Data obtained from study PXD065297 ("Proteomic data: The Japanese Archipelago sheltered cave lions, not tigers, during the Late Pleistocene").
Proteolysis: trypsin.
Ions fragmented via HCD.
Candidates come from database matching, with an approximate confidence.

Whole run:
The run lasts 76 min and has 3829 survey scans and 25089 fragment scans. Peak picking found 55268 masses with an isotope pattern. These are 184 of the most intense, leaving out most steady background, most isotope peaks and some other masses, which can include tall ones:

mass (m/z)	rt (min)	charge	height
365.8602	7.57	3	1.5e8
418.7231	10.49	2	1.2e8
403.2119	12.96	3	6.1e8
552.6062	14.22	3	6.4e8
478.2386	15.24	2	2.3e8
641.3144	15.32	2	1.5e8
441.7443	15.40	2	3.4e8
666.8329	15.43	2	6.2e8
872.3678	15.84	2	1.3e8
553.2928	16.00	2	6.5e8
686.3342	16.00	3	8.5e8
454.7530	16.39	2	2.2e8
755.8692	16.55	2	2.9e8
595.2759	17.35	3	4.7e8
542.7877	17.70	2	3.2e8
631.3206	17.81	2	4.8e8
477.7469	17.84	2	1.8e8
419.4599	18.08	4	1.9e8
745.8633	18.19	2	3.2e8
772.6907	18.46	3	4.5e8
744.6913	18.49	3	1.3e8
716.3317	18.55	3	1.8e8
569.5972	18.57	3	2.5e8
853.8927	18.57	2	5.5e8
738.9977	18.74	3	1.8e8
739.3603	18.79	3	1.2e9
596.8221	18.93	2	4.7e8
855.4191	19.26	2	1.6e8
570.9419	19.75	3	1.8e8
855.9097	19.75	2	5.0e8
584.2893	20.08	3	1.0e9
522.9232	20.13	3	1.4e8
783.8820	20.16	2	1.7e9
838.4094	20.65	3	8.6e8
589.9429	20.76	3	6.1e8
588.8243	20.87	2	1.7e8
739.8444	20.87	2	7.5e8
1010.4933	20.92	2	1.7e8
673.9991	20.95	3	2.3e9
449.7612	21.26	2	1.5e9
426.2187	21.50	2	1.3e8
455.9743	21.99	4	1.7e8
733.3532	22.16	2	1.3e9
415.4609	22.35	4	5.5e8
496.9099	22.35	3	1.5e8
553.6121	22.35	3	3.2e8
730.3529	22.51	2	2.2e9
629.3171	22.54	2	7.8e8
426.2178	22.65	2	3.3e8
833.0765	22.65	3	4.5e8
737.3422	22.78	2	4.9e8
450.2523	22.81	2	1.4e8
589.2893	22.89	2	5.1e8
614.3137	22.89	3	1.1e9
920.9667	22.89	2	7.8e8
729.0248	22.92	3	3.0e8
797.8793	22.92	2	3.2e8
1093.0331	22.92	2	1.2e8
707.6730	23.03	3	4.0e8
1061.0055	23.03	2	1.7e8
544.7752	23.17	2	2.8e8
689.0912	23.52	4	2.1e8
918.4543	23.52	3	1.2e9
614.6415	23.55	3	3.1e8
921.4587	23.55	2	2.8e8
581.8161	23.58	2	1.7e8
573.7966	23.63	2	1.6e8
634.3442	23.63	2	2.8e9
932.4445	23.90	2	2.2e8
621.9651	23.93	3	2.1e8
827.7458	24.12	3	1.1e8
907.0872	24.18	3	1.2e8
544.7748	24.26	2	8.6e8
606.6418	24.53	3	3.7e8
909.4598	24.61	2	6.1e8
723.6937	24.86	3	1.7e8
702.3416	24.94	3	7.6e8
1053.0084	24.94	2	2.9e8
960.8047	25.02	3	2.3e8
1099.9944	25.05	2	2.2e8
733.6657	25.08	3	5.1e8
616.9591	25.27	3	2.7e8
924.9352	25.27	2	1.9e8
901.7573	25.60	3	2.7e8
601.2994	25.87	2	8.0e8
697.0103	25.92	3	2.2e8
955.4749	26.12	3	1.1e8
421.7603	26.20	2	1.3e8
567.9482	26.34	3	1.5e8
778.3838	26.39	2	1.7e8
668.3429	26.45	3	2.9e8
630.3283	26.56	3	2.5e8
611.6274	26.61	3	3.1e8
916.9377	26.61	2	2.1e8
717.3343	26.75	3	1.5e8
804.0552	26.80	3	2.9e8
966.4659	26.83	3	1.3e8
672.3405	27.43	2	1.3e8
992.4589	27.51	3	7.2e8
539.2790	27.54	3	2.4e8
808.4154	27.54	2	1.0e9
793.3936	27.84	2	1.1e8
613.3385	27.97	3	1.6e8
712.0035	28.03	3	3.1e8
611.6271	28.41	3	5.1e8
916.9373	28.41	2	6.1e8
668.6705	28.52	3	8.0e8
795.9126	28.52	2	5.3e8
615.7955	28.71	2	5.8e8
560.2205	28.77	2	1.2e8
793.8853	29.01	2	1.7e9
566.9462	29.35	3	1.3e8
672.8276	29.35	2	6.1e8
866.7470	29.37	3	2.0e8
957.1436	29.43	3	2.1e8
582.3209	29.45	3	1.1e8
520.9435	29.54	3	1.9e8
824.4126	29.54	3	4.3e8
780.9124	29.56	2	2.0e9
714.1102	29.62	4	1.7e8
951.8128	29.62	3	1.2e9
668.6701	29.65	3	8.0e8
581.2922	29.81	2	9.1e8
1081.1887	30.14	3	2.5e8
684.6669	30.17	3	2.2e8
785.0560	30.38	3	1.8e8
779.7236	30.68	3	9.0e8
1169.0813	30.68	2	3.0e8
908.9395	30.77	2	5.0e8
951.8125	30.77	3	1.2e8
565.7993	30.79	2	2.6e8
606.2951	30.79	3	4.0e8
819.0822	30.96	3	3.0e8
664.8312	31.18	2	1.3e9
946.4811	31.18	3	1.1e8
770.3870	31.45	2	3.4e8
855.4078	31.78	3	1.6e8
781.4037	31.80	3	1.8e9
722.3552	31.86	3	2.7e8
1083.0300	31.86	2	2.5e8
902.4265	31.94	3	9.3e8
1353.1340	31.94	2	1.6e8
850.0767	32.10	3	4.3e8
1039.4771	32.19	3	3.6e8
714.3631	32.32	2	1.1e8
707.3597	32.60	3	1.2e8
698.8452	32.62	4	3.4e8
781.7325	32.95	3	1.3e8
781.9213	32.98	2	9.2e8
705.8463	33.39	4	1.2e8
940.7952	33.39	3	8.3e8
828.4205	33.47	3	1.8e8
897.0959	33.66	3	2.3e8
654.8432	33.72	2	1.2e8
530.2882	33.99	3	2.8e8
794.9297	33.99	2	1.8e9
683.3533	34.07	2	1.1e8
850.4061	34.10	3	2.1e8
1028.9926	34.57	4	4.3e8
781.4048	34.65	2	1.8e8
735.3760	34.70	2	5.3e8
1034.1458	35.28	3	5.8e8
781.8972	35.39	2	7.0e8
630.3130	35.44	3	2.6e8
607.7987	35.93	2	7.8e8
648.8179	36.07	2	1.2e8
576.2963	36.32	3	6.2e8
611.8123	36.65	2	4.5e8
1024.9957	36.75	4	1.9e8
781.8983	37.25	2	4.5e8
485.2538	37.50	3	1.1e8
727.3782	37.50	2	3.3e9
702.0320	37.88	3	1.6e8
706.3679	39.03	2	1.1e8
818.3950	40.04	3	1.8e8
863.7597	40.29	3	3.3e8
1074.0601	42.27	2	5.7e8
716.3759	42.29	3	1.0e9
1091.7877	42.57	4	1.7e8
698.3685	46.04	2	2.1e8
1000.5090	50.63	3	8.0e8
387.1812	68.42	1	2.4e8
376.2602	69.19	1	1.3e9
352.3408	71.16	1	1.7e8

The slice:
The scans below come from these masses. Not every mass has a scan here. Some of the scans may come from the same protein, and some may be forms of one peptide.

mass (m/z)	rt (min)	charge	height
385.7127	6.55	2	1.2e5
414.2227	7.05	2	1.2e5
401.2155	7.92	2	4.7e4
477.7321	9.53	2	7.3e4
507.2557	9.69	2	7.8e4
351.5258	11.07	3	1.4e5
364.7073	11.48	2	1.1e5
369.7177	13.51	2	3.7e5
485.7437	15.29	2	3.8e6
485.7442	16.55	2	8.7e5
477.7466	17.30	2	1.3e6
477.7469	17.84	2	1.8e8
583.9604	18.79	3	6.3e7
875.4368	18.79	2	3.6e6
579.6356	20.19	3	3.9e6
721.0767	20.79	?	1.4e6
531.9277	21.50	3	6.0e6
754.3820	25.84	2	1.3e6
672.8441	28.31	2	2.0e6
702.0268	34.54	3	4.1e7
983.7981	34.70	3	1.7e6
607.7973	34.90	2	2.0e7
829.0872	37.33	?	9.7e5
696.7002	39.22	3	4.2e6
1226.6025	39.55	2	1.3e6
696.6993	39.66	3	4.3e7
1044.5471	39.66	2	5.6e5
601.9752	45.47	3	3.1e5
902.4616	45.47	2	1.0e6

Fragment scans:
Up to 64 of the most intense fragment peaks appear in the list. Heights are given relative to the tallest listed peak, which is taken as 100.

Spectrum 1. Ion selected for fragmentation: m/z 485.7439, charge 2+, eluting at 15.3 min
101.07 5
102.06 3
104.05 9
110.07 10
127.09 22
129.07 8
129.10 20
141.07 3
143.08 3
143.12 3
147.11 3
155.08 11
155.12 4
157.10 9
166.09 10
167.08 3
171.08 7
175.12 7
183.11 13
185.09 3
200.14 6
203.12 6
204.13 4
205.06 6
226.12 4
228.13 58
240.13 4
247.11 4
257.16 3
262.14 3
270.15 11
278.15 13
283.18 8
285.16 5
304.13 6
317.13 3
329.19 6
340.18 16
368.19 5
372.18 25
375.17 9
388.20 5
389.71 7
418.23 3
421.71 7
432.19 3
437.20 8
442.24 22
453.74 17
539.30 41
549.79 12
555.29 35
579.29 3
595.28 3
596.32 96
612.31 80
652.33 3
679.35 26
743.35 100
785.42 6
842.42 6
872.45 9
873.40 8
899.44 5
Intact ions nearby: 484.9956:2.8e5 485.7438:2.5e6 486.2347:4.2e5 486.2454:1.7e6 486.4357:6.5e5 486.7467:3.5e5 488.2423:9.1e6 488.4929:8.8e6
Best hit: AGVM(ox)GPP(ox)GPR (75%); alternatively another sequence or form (25%)
Marked peaks:
y7+: 743.35
y6+: 596.32
b3+: 228.13
y5+: 539.30
y7-CH4SO+: 679.35
y7++: 372.18
y4+: 442.24
internal-GP-CO: 127.09
internal-GV-CO: 129.10
prec-CH4SO++: 453.74
y7-CH4SO++: 340.18
internal-GP: 155.08
y5++: 270.15
immonium M: 104.05
internal-GV: 157.10
b4+: 375.17
b2+: 129.07
y8++: 421.71
y1+: 175.12
y8-CH4SO++: 389.71
internal-P(ox)G: 171.08
a3+: 200.14
internal-M(ox)G: 205.06
y8+: 842.42
internal-GVM(ox): 304.13
y3+: 329.19
b5-CH4SO+: 368.19
y9+: 899.44
a2+: 101.07
internal-VM(ox): 247.11
y6-NH3+: 579.29
b5+: 432.19
internal-P(ox)G-CO: 143.08

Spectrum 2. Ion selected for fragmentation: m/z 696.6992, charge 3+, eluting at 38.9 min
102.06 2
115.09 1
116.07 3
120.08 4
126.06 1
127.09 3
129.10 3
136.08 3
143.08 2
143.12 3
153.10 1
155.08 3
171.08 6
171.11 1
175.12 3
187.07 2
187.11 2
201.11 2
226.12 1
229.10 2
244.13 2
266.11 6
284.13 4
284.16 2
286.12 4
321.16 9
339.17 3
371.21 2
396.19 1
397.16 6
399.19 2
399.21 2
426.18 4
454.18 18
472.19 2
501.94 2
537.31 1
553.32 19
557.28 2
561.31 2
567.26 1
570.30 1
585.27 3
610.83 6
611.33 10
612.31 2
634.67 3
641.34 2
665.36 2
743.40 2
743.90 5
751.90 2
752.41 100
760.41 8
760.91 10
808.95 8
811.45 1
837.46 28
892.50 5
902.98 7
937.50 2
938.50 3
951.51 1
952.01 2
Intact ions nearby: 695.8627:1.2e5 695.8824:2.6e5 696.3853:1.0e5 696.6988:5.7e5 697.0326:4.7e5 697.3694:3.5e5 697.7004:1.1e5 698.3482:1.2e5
Best hit: EGPMGLP(ox)GIDGRPGPIGPAGAR (40%); alternatively another sequence or form (60%)
Marked peaks:
y16++: 752.41
y18++: 837.46
y12++: 553.32
b5-H2O+: 454.18
y17++: 808.95
y19++: 902.98
b4-H2O+: 397.16
y13++: 610.83
internal-P(ox)G: 171.08
b3-H2O+: 266.11
y16-NH3++: 743.90
y10+: 892.50
b3+: 284.13
internal-GPM: 286.12
internal-GP: 155.08
y1+: 175.12
b6+: 585.27
y20+++: 634.67
internal-GP-CO: 127.09
internal-GL-CO: 143.12
internal-PM-CO: 201.11
internal-P(ox)GIDGR: 612.31
b2+: 187.07
b5+: 472.19
a6+: 557.28
y20++ M+1: 952.01
internal-PMGL: 399.21
internal-P(ox)G-CO: 143.08
y16-H2O++: 743.40
internal-GLP(ox): 284.16
a1+: 102.06
internal-PM: 229.10
internal-P(ox)GID: 399.19
internal-GL: 171.11
internal-GPA: 226.12
b6-H2O+: 567.26
y20++: 951.51

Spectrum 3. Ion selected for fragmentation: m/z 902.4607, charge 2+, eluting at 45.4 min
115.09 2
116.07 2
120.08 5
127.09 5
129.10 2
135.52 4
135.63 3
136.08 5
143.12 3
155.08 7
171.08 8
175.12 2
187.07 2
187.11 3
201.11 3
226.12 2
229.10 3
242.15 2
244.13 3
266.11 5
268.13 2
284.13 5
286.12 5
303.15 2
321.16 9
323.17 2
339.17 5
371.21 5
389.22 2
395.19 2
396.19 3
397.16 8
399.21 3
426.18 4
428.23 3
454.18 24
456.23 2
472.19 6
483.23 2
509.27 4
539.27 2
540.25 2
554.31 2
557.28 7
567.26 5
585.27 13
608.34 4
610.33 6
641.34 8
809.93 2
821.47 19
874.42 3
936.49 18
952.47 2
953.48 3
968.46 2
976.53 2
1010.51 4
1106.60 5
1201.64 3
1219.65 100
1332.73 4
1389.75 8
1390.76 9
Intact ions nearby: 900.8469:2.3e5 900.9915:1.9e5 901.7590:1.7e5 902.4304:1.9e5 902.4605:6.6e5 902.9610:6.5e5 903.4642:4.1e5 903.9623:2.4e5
Best hit: EGPMGLP(ox)GIDGRPGPIGPA (85%); alternatively another sequence or form (15%)
Marked peaks:
y13+: 1219.65
b5-H2O+: 454.18
y9+: 821.47
y10+: 936.49
b6+: 585.27
y15+ M+1: 1390.76
y15+: 1389.75
internal-P(ox)G: 171.08
b4-H2O+: 397.16
a6+: 557.28
internal-GP: 155.08
b5+: 472.19
y13++: 610.33
internal-GPM: 286.12
b3+: 284.13
y12+: 1106.60
internal-GP-CO: 127.09
b6-H2O+: 567.26
b3-H2O+: 266.11
y14+: 1332.73
y7+: 608.34
y3+: 244.13
y13-H2O+: 1201.64
internal-PMGL: 399.21
internal-PM: 229.10
y2+: 187.11
internal-PM-CO: 201.11
b2+: 187.07
y3-H2O+: 226.12

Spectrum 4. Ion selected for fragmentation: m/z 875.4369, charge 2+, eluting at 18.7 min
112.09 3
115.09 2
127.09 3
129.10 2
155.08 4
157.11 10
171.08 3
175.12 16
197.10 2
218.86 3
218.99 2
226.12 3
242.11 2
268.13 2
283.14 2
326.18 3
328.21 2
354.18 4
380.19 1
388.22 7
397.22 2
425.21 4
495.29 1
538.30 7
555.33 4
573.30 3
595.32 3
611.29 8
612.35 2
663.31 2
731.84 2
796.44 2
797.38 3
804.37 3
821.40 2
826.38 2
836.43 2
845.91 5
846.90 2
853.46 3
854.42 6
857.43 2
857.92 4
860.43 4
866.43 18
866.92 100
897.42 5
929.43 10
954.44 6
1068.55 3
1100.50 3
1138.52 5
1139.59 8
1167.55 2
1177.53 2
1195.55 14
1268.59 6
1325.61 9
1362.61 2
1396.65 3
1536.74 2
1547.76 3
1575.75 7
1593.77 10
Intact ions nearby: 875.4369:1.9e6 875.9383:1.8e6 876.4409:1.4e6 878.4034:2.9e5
Best hit: RGPNGEAGSAGPSGPP(ox)GLR (70%); alternatively another sequence or form (30%)
Marked peaks:
prec-NH3++: 866.92
prec-H2O++: 866.43
y1+: 175.12
b14+: 1195.55
y18+: 1593.77
y1-H2O+: 157.11
y13+: 1139.59
b6+: 611.29
y5-NH3+: 538.30
b18+: 1575.75
b11+: 954.44
b13+: 1138.52
b10+: 897.42
y5+: 555.33
internal-GP: 155.08
internal-GP-CO: 127.09
internal-P(ox)G: 171.08
y12+: 1068.55
internal-AGP: 226.12
y9+: 853.46
a18+: 1547.76
y18++: 797.38
y6-NH3+: 595.32
immonium R-NH3: 112.09
y6+: 612.35
y8+: 796.44
y17+: 1536.74
b9+: 826.38
a14+: 1167.55
y9-NH3+: 836.43
b14-H2O+: 1177.53
b2-NH3+: 197.10
internal-GPS: 242.11
internal-GPP(ox): 268.13
b17++: 731.84

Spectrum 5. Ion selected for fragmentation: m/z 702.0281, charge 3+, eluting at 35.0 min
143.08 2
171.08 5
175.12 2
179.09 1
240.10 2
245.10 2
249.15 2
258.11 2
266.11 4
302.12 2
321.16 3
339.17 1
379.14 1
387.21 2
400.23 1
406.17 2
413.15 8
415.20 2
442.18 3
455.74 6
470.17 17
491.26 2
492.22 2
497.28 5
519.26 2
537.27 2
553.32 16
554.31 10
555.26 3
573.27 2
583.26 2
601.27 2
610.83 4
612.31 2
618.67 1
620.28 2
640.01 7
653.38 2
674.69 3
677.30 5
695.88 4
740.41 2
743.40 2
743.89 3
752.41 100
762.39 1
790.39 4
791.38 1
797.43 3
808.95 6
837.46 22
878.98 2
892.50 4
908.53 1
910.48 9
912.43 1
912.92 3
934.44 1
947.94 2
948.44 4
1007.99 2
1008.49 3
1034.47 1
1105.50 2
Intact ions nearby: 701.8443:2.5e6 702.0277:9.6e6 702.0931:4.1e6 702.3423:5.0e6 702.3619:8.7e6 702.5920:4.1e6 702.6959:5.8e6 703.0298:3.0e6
Best hit: EGPM(ox)GLP(ox)GIDGRPGPIGPAGAR (35%); alternatively another sequence or form (65%)
Marked peaks:
y16++: 752.41
y18++: 837.46
b5-H2O+: 470.17
y12++: 553.32
b4-H2O+: 413.15
y20+++: 640.01
y17++: 808.95
internal-P(ox)G: 171.08
y15++: 695.88
b3-H2O+: 266.11
y13++: 610.83
y10+: 892.50
y16-NH3++: 743.89
internal-PM(ox)GL: 415.20
internal-PM(ox): 245.10
b6+: 601.27
y16-H2O++: 743.40
y1+: 175.12
b6-CH4SO+: 537.27
b6-H2O+: 583.26
internal-P(ox)GIDGR: 612.31
internal-GPM(ox): 302.12
internal-P(ox)G-CO: 143.08
a6+: 573.27

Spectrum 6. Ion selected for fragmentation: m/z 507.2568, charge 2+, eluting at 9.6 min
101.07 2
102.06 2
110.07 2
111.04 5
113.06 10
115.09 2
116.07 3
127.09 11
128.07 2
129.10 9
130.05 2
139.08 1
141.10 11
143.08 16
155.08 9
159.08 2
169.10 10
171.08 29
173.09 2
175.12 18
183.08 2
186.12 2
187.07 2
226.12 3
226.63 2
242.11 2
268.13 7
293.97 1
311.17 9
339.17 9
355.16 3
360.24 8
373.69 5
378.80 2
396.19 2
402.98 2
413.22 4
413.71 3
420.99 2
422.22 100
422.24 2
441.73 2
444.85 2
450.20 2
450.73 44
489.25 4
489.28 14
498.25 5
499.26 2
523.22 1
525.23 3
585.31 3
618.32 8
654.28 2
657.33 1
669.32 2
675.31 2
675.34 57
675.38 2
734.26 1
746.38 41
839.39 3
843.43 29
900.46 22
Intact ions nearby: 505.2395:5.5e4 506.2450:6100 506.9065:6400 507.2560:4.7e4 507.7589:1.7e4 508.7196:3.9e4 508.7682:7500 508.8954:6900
Best hit: PGPSGEEGKR (99%)
Marked peaks:
y6+: 675.34
y1+: 175.12
y4+: 489.28
a2+: 127.09
b2+: 155.08
b4+: 339.17
a4+: 311.17
y3+: 360.24
y5+: 618.32
prec-H2O++: 498.25
b9+: 839.39
b6+: 525.23
b5+: 396.19
immonium E: 102.06
b7+: 654.28
internal-GPS: 242.11
y6-H2O+: 657.33

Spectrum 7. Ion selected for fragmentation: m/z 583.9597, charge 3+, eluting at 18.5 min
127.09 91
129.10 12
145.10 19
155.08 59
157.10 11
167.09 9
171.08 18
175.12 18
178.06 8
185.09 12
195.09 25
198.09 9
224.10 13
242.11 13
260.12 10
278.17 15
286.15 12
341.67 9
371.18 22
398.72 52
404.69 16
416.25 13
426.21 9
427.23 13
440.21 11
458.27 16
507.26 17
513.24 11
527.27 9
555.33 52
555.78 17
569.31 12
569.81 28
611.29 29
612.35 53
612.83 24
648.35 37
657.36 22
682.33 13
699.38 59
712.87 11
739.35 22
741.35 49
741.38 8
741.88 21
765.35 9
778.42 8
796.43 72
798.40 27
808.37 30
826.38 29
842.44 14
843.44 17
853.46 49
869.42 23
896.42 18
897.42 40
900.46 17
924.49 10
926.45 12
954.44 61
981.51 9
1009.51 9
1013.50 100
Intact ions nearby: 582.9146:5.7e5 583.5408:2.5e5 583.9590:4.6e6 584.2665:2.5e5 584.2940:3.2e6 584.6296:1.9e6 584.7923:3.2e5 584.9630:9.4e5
Best hit: RGPNGEAGSAGPSGPP(ox)GLR (70%); alternatively another sequence or form (30%)
Marked peaks:
internal-GP-CO: 127.09
y8+: 796.43
b11+: 954.44
internal-GP: 155.08
y7+: 699.38
y6+: 612.35
y8++: 398.72
y5+: 555.33
y9+: 853.46
b10+: 897.42
b9-H2O+: 808.37
b9+: 826.38
b6+: 611.29
a10+: 869.42
b8+: 739.35
internal-P(ox)G: 171.08
y1+: 175.12
y4+: 458.27
b9-H2O++: 404.69
y5++: 278.17
y9++: 427.23
internal-GPS-H2O: 224.10
b7+: 682.33
internal-GPS: 242.11
internal-PS: 185.09
a11+: 926.45
internal-PS-CO: 157.10
b10-H2O++: 440.21
y10+: 924.49
b7++: 341.67
y8-H2O+: 778.42

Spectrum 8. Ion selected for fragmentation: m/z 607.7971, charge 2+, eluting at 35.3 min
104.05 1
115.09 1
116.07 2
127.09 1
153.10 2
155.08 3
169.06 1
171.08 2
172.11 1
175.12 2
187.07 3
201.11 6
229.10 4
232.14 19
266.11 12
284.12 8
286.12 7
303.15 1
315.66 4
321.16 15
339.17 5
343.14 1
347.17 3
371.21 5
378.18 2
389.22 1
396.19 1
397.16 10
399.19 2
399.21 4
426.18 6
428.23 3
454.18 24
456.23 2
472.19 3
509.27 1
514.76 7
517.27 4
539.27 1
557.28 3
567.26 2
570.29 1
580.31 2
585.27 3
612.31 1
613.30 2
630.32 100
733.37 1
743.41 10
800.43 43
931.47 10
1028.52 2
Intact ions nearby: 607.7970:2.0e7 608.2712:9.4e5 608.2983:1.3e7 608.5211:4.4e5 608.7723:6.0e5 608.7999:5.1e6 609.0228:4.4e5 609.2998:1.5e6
Relative to scan 3, this peptide measures about 589.33 Da lighter. The peaks in common include that scan's b2+, b3+, b5+ and b6+. Shifted by that mass, divided by the ion's charge: scan 3's y9+ to 232.14 (y2+ here), y10+ to 347.17 (y3+ here), y12+ to 517.27 (y5+ here), y13+ to 630.32 (y6+ here), y13++ to 315.66 (y6++ here).
Best hit: EGPMGLP(ox)GIDGR (99%)
Marked peaks:
y6+: 630.32
y8+: 800.43
b5-H2O+: 454.18
y2+: 232.14
b3-H2O+: 266.11
y7+: 743.41
y9+: 931.47
b4-H2O+: 397.16
b3+: 284.12
y10++: 514.76
internal-GPM: 286.12
internal-PM-CO: 201.11
y6++: 315.66
y5+: 517.27
internal-PMGL: 399.21
internal-PM: 229.10
y3+: 347.17
a6+: 557.28
b6+: 585.27
internal-GP: 155.08
b2+: 187.07
b5+: 472.19
y6-NH3+: 613.30
internal-P(ox)G: 171.08
y10+: 1028.52
internal-P(ox)GID: 399.19
y1+: 175.12
b6-H2O+: 567.26
immonium M: 104.05
y6-H2O+: 612.31
internal-GP-CO: 127.09
b2-H2O+: 169.06
internal-GPMG: 343.14

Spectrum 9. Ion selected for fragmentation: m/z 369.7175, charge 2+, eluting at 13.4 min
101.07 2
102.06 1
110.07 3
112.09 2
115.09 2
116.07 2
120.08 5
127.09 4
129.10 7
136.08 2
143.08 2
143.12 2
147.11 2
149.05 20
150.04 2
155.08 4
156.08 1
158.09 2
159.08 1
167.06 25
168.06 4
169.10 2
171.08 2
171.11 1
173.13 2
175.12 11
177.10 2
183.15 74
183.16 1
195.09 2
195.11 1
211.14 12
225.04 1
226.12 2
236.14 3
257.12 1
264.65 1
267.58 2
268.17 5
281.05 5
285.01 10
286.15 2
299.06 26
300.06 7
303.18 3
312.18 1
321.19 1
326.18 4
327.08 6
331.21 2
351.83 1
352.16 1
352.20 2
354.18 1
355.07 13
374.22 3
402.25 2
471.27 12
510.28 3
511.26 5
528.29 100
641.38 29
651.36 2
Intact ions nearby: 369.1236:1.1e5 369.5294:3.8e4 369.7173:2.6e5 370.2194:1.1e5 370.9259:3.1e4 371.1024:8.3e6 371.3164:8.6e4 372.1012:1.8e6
Best hit: PIGPAGAR (99%)
Marked peaks:
y6+: 528.29
a2+: 183.15
y7+: 641.38
y5+: 471.27
b2+: 211.14
y1+: 175.12
b3+: 268.17
y6-NH3+: 511.26
internal-GP: 155.08
internal-GP-CO: 127.09
y5++: 236.14
y4+: 374.22
y3+: 303.18
internal-IG-CO: 143.12
internal-GPA: 226.12
y1-NH3+: 158.09
immonium R-NH3: 112.09
y3-NH3+: 286.15
internal-PA: 169.10
y7++: 321.19
y6++: 264.65
internal-IG: 171.11

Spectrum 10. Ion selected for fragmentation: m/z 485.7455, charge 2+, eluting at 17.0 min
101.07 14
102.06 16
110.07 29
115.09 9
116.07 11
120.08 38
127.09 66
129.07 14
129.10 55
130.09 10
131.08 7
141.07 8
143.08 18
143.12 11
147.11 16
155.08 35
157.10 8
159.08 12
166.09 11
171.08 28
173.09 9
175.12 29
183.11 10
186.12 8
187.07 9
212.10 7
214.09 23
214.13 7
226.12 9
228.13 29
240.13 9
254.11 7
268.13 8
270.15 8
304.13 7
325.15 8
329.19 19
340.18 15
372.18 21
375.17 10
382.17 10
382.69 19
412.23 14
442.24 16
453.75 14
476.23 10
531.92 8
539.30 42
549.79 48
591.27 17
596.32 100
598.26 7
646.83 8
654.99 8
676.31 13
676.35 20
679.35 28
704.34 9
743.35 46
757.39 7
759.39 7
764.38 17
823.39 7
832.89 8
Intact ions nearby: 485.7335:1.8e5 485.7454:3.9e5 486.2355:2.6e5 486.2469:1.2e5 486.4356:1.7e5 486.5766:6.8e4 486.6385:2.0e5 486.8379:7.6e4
Best hit: AGVM(ox)GPP(ox)GPR (75%); alternatively another sequence or form (25%)
Marked peaks:
y6+: 596.32
y7+: 743.35
y5+: 539.30
y1+: 175.12
b3+: 228.13
y7-CH4SO+: 679.35
y7++: 372.18
y3+: 329.19
y4+: 442.24
y7-CH4SO++: 340.18
a2+: 101.07
b2+: 129.07
prec-CH4SO++: 453.75
b4+: 375.17
internal-GPP(ox)G: 325.15
internal-GPP(ox): 268.13
y5++: 270.15
internal-GVM(ox): 304.13

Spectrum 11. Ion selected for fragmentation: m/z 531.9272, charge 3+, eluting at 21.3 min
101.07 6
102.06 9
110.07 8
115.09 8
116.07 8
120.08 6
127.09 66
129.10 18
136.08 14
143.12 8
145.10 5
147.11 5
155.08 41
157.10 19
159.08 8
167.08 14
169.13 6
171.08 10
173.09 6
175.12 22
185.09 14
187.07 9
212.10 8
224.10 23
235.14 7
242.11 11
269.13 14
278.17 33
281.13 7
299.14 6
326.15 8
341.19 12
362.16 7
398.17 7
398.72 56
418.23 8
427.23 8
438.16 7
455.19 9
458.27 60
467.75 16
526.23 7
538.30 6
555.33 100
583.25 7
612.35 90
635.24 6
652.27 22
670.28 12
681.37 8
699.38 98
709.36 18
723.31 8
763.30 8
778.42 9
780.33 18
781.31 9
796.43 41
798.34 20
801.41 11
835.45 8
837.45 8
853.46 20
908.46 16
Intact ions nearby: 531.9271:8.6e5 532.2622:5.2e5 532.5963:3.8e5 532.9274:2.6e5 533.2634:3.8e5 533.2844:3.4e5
Best hit: GPNGEAGSAGPSGPP(ox)GLR (70%); alternatively another sequence or form (30%)
Marked peaks:
y5+: 555.33
y7+: 699.38
y6+: 612.35
a2+: 127.09
y4+: 458.27
y8++: 398.72
b2+: 155.08
y8+: 796.43
y5++: 278.17
internal-GPS-H2O: 224.10
y1+: 175.12
b8-H2O+: 652.27
b10+: 798.34
y9+: 853.46
internal-PS-CO: 157.10
b10-H2O+: 780.33
internal-PS-H2O: 167.08
internal-PS: 185.09
b3+: 269.13
y7-H2O++: 341.19
b8+: 670.28
internal-GPS: 242.11
internal-P(ox)G: 171.08
y8-H2O+: 778.42
internal-GE: 187.07
immonium E: 102.06
b10-NH3+: 781.31
b5+: 455.19
y9-H2O++: 418.23
y9++: 427.23
internal-SA: 159.08
y7-H2O+: 681.37
internal-PN: 212.10
b4+: 326.15
y9-H2O+: 835.45
b9-H2O+: 723.31
b6+: 526.23
b5-NH3+: 438.16
b7+: 583.25
internal-PNGE: 398.17
y5-NH3+: 538.30
internal-GPSG: 299.14

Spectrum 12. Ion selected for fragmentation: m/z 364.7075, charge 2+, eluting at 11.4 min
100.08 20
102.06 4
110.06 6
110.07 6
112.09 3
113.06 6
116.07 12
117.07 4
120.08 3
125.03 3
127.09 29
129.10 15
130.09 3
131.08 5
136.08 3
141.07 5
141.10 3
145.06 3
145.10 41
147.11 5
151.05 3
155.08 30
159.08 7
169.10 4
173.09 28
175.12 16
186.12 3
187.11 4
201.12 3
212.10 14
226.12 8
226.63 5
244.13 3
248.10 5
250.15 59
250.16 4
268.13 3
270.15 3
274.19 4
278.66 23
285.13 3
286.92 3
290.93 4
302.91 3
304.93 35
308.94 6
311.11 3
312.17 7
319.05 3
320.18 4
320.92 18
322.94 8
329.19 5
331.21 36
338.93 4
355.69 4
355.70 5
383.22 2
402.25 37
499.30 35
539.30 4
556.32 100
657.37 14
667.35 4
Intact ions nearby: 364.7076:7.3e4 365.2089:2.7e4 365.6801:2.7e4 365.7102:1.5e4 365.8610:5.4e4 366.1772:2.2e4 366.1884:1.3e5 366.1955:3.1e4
Best hit: ATGPAGVR (99%)
Marked peaks:
y6+: 556.32
y5++: 250.15
a2+: 145.10
y4+: 402.25
y3+: 331.21
y5+: 499.30
b2-H2O+: 155.08
b2+: 173.09
y6++: 278.66
y1+: 175.12
y7+: 657.37
b3-H2O+: 212.10
internal-GPA: 226.12
internal-TG: 159.08
y7++: 329.19
internal-TG-H2O: 141.07
internal-TG-CO: 131.08
prec-H2O++: 355.70
y7-H2O++: 320.18
internal-PA: 169.10
y2+: 274.19
y6-NH3+: 539.30
immonium R-NH3: 112.09
y6-NH3++: 270.15
internal-PA-CO: 141.10

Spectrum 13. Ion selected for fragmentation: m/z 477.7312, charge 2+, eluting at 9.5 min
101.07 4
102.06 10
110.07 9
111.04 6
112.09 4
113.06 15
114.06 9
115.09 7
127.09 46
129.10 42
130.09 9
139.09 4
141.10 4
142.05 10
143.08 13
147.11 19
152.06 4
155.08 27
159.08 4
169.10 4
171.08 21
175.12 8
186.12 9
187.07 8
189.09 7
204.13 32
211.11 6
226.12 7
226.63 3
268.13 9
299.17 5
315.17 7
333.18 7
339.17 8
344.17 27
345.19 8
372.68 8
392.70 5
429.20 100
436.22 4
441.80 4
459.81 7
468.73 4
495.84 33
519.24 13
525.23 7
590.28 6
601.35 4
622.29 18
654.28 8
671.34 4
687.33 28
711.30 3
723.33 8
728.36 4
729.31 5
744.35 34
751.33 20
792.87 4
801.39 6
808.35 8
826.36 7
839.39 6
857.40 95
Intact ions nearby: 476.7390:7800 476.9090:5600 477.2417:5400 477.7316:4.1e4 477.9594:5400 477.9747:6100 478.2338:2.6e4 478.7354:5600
Best hit: PPGPSGEEGK (98%)
Marked peaks:
y9++: 429.20
y9+: 857.40
y1-H2O+: 129.10
y2+: 204.13
b8+: 751.33
y1+: 147.11
b7+: 622.29
y5+: 519.24
immonium E: 102.06
y2-H2O+: 186.12
y1-NH3+: 130.09
b9+: 808.35
internal-PGPS: 339.17
a8+: 723.33
y3+: 333.18
y3-H2O+: 315.17
internal-PGPSGE: 525.23
y9-H2O+: 839.39
b5+: 436.22
prec-H2O++: 468.73

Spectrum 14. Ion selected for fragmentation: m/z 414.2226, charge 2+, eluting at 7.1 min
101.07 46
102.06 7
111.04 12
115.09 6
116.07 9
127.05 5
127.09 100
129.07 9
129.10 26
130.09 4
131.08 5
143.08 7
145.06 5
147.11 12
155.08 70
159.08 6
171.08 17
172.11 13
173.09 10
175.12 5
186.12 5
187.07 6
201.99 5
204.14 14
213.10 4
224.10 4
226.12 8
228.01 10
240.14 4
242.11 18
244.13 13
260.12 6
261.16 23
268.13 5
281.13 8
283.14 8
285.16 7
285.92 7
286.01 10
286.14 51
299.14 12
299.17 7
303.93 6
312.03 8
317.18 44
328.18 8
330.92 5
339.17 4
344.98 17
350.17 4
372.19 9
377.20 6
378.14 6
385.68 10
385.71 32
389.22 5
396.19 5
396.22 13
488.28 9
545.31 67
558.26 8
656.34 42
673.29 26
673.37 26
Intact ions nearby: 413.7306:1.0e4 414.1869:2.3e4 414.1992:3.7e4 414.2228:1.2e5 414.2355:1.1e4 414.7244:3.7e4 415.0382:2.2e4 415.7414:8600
Best hit: GPQGVQGGK (99%)
Marked peaks:
a2+: 127.09
b2+: 155.08
y6+: 545.31
immonium Q: 101.07
y7-NH3+: 656.34
y8++: 385.71
y7+: 673.37
y1-H2O+: 129.10
y3+: 261.16
y2+: 204.14
y3-NH3+: 244.13
y1+: 147.11
y4-NH3+: 372.19
y5+: 488.28
b3+: 283.14
internal-PQ: 226.12
internal-QGV: 285.16
y8-NH3++: 377.20
y2-H2O+: 186.12
y4+: 389.22
y1-NH3+: 130.09

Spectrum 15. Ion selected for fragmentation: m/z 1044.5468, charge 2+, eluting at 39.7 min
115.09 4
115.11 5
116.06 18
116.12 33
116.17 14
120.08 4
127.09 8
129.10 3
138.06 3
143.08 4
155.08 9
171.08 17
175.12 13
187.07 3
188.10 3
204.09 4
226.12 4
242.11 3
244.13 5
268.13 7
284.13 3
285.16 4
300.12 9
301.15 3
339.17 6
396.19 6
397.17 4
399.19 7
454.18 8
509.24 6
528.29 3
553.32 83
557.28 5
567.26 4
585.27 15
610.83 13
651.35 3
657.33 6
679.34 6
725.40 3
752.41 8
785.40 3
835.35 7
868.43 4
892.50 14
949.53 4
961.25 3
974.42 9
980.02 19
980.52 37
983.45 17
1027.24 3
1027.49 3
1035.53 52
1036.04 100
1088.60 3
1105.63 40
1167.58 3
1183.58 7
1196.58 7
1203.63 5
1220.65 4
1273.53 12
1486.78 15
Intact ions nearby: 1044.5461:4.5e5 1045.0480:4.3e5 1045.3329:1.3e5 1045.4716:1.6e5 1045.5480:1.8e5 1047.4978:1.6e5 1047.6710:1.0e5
Best hit: EGPMGLP(ox)GIDGRPGPIGPAGAR (40%); alternatively another sequence or form (60%)
Marked peaks:
prec-NH3++: 1036.04
y12++: 553.32
prec-H2O++: 1035.53
y12+: 1105.63
y21++ M+1: 980.52
y21++: 980.02
b10+: 983.45
internal-P(ox)G: 171.08
b6+: 585.27
y16-NH3+: 1486.78
y10+: 892.50
y1+: 175.12
y13++: 610.83
internal-GP: 155.08
y16++: 752.41
internal-GP-CO: 127.09
b5-H2O+: 454.18
b12+: 1196.58
internal-P(ox)GID: 399.19
a6+: 557.28
y13-NH3+: 1203.63
b6-H2O+: 567.26
internal-P(ox)G-CO: 143.08
y13+: 1220.65
b9+: 868.43
internal-GPA: 226.12
b3+: 284.13
y12-NH3+: 1088.60
y6+: 528.29
b2+: 187.07

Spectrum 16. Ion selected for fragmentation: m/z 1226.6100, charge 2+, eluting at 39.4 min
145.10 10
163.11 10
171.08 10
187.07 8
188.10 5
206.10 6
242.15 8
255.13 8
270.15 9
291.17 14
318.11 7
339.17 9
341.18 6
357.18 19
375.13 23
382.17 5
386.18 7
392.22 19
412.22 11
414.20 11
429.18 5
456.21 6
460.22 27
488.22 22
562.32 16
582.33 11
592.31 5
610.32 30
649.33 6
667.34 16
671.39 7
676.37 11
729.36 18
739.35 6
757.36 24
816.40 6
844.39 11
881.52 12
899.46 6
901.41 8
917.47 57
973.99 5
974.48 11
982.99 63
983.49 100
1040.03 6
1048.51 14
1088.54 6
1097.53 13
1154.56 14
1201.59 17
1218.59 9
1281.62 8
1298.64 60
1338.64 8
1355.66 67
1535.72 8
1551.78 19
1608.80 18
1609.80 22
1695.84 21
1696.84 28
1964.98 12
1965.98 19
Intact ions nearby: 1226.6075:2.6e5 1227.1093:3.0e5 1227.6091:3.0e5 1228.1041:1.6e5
Best hit: unassigned

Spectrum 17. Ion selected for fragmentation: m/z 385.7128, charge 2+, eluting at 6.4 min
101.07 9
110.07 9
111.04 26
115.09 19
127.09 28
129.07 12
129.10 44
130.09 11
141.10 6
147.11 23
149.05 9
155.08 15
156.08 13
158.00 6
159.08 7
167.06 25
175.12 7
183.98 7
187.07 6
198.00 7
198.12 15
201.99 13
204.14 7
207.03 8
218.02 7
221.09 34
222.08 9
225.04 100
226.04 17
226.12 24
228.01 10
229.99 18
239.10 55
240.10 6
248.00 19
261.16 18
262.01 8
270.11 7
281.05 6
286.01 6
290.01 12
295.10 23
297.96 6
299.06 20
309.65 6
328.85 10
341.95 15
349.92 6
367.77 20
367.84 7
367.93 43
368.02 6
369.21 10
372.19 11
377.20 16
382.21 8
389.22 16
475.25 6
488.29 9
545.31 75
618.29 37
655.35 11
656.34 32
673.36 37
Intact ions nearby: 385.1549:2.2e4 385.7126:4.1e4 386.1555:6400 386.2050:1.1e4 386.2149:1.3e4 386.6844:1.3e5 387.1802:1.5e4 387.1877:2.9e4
Compared with scan 14, this peptide measures about 57.02 Da lighter. Shared peaks include scan 14's y1+, y2+, y3+, y4+, y5+, y6+ and y7+. Moved by the same mass: that scan's b3+ to 226.12 (b2+ here).
Best hit: PQGVQGGK (99%)
Marked peaks:
y6+: 545.31
y1-H2O+: 129.10
y7+: 673.36
y7-NH3+: 656.34
b2+: 226.12
y1+: 147.11
y3+: 261.16
y4+: 389.22
prec-NH3++: 377.20
a2+: 198.12
y1-NH3+: 130.09
y4-NH3+: 372.19
immonium Q: 101.07
y5+: 488.29
b4+: 382.21
y2+: 204.14

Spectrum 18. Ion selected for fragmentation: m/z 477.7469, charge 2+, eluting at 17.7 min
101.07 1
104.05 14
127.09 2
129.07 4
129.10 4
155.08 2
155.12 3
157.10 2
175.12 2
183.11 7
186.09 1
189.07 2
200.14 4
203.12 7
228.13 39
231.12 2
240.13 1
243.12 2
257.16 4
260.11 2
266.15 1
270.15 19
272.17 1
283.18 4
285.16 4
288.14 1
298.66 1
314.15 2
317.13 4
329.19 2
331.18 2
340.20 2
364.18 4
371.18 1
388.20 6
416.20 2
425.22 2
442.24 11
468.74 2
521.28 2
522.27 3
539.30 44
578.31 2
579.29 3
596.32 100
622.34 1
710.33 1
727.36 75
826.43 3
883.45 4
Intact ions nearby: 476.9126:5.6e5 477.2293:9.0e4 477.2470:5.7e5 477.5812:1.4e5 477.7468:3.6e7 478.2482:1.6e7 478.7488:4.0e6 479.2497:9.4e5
Best hit: AGVMGPP(ox)GPR (75%); alternatively another sequence or form (25%)
Marked peaks:
y6+: 596.32
y7+: 727.36
y5+: 539.30
b3+: 228.13
y5++: 270.15
immonium M: 104.05
y4+: 442.24
internal-VM-CO: 203.12
a5+: 388.20
internal-GV-CO: 129.10
b2+: 129.07
y9+: 883.45
y7++: 364.18
a3+: 200.14
y6-NH3+: 579.29
y5-NH3+: 522.27
y8+: 826.43
internal-VM: 231.12
y3+: 329.19
internal-MG: 189.07
internal-GP: 155.08
internal-GV: 157.10
internal-GP-CO: 127.09
prec-H2O++: 468.74
y4-NH3+: 425.22
y1+: 175.12
b5+: 416.20
y6++: 298.66
y2+: 272.17
y7-NH3+: 710.33
internal-GVM: 288.14
a2+: 101.07

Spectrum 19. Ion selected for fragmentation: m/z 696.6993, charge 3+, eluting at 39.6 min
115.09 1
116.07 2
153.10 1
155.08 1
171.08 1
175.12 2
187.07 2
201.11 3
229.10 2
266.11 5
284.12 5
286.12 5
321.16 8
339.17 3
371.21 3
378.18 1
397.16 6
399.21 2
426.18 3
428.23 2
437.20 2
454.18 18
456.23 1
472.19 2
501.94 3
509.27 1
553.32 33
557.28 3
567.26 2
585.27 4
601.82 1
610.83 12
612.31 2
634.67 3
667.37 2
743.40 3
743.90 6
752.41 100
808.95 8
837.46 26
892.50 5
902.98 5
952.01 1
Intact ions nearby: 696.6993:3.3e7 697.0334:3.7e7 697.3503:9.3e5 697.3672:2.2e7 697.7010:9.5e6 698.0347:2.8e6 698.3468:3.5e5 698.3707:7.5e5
Relative to scan 3, this peptide measures about 284.17 Da heavier. The peaks in common include that scan's b2+, b3+, b5+ and b6+. Shifted by that mass, divided by the ion's charge: that scan's y7+ to 892.50 (y10+ here), y13++ to 752.41 (y16++ here).
Best hit: EGPMGLP(ox)GIDGRPGPIGPAGAR (90%)
Marked peaks:
y16++: 752.41
y12++: 553.32
y18++: 837.46
b5-H2O+: 454.18
y13++: 610.83
y17++: 808.95
b4-H2O+: 397.16
y16-NH3++: 743.90
b3-H2O+: 266.11
y19++: 902.98
b3+: 284.12
internal-GPM: 286.12
y10+: 892.50
b6+: 585.27
a6+: 557.28
y16-H2O++: 743.40
y20+++: 634.67
internal-PM-CO: 201.11
b5+: 472.19
internal-PMGL: 399.21
internal-PM: 229.10
y1+: 175.12
internal-P(ox)GIDGR: 612.31
b6-H2O+: 567.26
y14++: 667.37
b2+: 187.07
internal-GP: 155.08
y13-H2O++: 601.82
internal-P(ox)G: 171.08

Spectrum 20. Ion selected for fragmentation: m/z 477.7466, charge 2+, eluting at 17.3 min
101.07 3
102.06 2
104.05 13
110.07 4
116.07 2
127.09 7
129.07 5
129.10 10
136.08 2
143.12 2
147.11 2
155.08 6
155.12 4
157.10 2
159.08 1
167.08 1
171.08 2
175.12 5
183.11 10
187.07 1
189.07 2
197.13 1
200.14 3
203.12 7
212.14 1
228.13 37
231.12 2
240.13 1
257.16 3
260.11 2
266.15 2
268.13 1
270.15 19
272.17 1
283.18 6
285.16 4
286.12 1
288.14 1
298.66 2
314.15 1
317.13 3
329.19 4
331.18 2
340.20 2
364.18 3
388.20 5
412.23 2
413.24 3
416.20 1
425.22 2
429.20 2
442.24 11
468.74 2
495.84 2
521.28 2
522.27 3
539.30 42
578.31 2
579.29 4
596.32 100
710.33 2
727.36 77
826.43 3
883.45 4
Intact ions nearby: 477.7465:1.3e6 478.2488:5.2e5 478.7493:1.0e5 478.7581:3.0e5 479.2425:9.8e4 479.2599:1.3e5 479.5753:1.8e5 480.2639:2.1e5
Best hit: AGVMGPP(ox)GPR (75%); alternatively another sequence or form (25%)
Marked peaks:
y6+: 596.32
y7+: 727.36
y5+: 539.30
b3+: 228.13
y5++: 270.15
immonium M: 104.05
y4+: 442.24
internal-GV-CO: 129.10
internal-GP-CO: 127.09
internal-VM-CO: 203.12
internal-GP: 155.08
a5+: 388.20
b2+: 129.07
y1+: 175.12
y9+: 883.45
y3+: 329.19
y6-NH3+: 579.29
a2+: 101.07
y8+: 826.43
y7++: 364.18
y5-NH3+: 522.27
a3+: 200.14
internal-GV: 157.10
internal-P(ox)G: 171.08
internal-MG: 189.07
y4-NH3+: 425.22
prec-H2O++: 468.74
y7-NH3+: 710.33
y6++: 298.66
internal-VM: 231.12
internal-GVM: 288.14
internal-GPP(ox): 268.13
b5+: 416.20
internal-MGP: 286.12
y2+: 272.17

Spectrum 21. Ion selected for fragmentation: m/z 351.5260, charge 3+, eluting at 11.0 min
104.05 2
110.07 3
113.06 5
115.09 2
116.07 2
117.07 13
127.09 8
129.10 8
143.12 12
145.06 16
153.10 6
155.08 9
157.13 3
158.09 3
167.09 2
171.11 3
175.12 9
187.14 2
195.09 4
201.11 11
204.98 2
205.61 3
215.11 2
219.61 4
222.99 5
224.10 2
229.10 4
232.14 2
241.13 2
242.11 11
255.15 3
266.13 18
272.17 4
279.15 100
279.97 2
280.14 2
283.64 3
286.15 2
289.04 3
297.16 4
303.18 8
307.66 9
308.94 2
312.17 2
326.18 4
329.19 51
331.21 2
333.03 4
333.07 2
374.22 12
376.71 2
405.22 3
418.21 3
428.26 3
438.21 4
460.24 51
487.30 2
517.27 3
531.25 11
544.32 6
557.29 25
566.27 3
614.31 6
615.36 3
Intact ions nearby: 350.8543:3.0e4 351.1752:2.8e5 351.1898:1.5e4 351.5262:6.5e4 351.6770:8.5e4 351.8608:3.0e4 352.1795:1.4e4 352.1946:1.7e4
Best hit: DKGHAGLAGAR (90%)
Marked peaks:
y4+: 374.22
y1+: 175.12
y3+: 303.18
y6+: 544.32
b4+: 438.21
b4++: 219.61
y1-NH3+: 158.09
y7+: 615.36
b6+: 566.27
b6++: 283.64
immonium H: 110.07
y9++: 405.22
y5+: 487.30
y3-NH3+: 286.15
y8++: 376.71

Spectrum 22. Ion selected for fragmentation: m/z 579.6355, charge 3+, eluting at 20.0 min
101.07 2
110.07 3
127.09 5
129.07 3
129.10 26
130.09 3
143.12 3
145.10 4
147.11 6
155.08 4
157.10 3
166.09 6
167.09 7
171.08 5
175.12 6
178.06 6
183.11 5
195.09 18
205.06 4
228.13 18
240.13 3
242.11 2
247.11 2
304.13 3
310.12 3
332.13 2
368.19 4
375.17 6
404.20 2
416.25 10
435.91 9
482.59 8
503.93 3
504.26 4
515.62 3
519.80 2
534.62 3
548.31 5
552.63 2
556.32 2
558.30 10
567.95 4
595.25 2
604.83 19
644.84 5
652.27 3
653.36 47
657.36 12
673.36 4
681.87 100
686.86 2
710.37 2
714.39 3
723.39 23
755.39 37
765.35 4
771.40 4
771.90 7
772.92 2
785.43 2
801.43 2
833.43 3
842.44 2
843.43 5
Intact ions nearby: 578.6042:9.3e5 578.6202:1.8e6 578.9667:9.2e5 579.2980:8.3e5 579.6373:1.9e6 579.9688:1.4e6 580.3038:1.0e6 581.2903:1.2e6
Relative to scan 12, this peptide measures about 1008.48 Da heavier. The peaks in common include that scan's y1+ and y6+. Moved by the same mass, divided by the ion's charge: that scan's y7++ to 833.43 (y18++ here).
Best hit: AGVM(ox)GPP(ox)GPRGATGPAGVR (90%)
Marked peaks:
y15++: 681.87
y14++: 653.36
y16++: 755.39
internal-GV-CO: 129.10
y16-CH4SO++: 723.39
y13++: 604.83
b3+: 228.13
prec-CH4SO+++: 558.30
b4+: 375.17
y1+: 175.12
internal-P(ox)G: 171.08
y12++: 548.31
internal-GP-CO: 127.09
y14-NH3++: 644.84
internal-GP: 155.08
y16+++ M+1: 504.26
b5-CH4SO+: 368.19
internal-M(ox)G: 205.06
y15-NH3++: 673.36
b2+: 129.07
y16+++: 503.93
internal-GVM(ox): 304.13
internal-GV: 157.10
y18++: 833.43
y9+: 785.43
y11++: 519.80
y6+: 556.32
a2+: 101.07
internal-VM(ox): 247.11
y18-CH4SO++: 801.43

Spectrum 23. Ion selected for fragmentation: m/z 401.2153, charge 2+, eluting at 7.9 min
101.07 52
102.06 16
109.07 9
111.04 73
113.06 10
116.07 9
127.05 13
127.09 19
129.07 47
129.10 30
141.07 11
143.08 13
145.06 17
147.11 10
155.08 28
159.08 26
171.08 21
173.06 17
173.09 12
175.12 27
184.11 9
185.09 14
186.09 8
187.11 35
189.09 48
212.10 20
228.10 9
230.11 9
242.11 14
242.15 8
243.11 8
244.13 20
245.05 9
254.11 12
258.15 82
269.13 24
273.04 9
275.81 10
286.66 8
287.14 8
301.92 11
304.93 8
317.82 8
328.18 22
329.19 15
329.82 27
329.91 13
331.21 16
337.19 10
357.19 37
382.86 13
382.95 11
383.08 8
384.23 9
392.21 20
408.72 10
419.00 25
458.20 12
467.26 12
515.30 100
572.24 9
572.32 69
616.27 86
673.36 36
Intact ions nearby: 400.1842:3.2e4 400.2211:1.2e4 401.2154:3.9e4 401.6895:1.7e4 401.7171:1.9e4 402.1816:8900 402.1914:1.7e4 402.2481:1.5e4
Against scan 12, this peptide measures about 73.02 Da heavier. The peaks in common include scan 12's y1+ and y3+. Moved by the same mass, divided by the ion's charge: that scan's y5+ to 572.32 (y6+ here), y5++ to 286.66 (y6++ here).
Best hit: GATGP(ox)AGVR (65%); alternatively another sequence or form (35%)
Marked peaks:
y5+: 515.30
y5++: 258.15
y6+: 572.32
a2+: 101.07
b2+: 129.07
y7+: 673.36
y1+: 175.12
b4-H2O+: 269.13
y7-H2O++: 328.18
prec-H2O++: 392.21
b3-H2O+: 212.10
y3+: 331.21
internal-GP(ox)A: 242.11
y7++: 337.19
b3+: 230.11
y4-H2O+: 384.23
b4+: 287.14
y6++: 286.66

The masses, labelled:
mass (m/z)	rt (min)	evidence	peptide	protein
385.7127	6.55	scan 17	PQGVQGGK	COL1A2
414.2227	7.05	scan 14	GPQGVQGGK	COL1A2
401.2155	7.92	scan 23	GATGP(ox)AGVR (uncertain)	COL1A2, if the peptide is right
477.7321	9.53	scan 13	PPGPSGEEGK	COL1A2
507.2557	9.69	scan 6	PGPSGEEGKR	COL1A2
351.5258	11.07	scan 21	DKGHAGLAGAR	COL1A2
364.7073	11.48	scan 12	ATGPAGVR	COL1A2
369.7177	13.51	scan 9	PIGPAGAR	COL1A2
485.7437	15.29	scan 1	AGVM(ox)GPP(ox)GPR (uncertain)	COL1A2, if the peptide is right
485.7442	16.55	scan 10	AGVM(ox)GPP(ox)GPR (uncertain)	COL1A2, if the peptide is right
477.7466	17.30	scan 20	AGVMGPP(ox)GPR (uncertain)	COL1A2, if the peptide is right
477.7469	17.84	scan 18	AGVMGPP(ox)GPR (uncertain)	COL1A2, if the peptide is right
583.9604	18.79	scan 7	RGPNGEAGSAGPSGPP(ox)GLR (uncertain)	COL1A2, if the peptide is right
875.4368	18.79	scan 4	RGPNGEAGSAGPSGPP(ox)GLR (uncertain)	COL1A2, if the peptide is right
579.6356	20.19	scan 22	AGVM(ox)GPP(ox)GPRGATGPAGVR	COL1A2
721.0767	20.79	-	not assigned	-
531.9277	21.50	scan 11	GPNGEAGSAGPSGPP(ox)GLR (uncertain)	COL1A2, if the peptide is right
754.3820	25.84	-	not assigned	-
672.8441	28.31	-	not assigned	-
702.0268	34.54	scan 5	EGPM(ox)GLP(ox)GIDGRPGPIGPAGAR (only a guess)	COL1A2, if the peptide is right
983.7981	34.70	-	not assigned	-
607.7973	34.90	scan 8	EGPMGLP(ox)GIDGR	COL1A2
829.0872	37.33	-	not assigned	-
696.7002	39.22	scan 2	EGPMGLP(ox)GIDGRPGPIGPAGAR (only a guess)	COL1A2, if the peptide is right
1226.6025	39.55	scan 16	not assigned	-
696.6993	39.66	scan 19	EGPMGLP(ox)GIDGRPGPIGPAGAR	COL1A2
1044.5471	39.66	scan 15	EGPMGLP(ox)GIDGRPGPIGPAGAR (only a guess)	COL1A2, if the peptide is right
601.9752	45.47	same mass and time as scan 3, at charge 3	EGPMGLP(ox)GIDGRPGPIGPA	COL1A2
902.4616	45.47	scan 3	EGPMGLP(ox)GIDGRPGPIGPA	COL1A2

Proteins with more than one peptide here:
- Scans 3, 6, 8, 9, 12, 13, 14, 17, 19, 21 and 22: 11 peptides of Collagen type I alpha 2 chain (COL1A2, A0A8C8XMR9, Panthera leo). These scans cover residues 372-382, 415-433, 466-487, 510-520 and 536-544 of its 1367 residues. Scans 1, 2, 4, 5, 7, 10, 11, 15, 18, 20 and 23 may belong here too.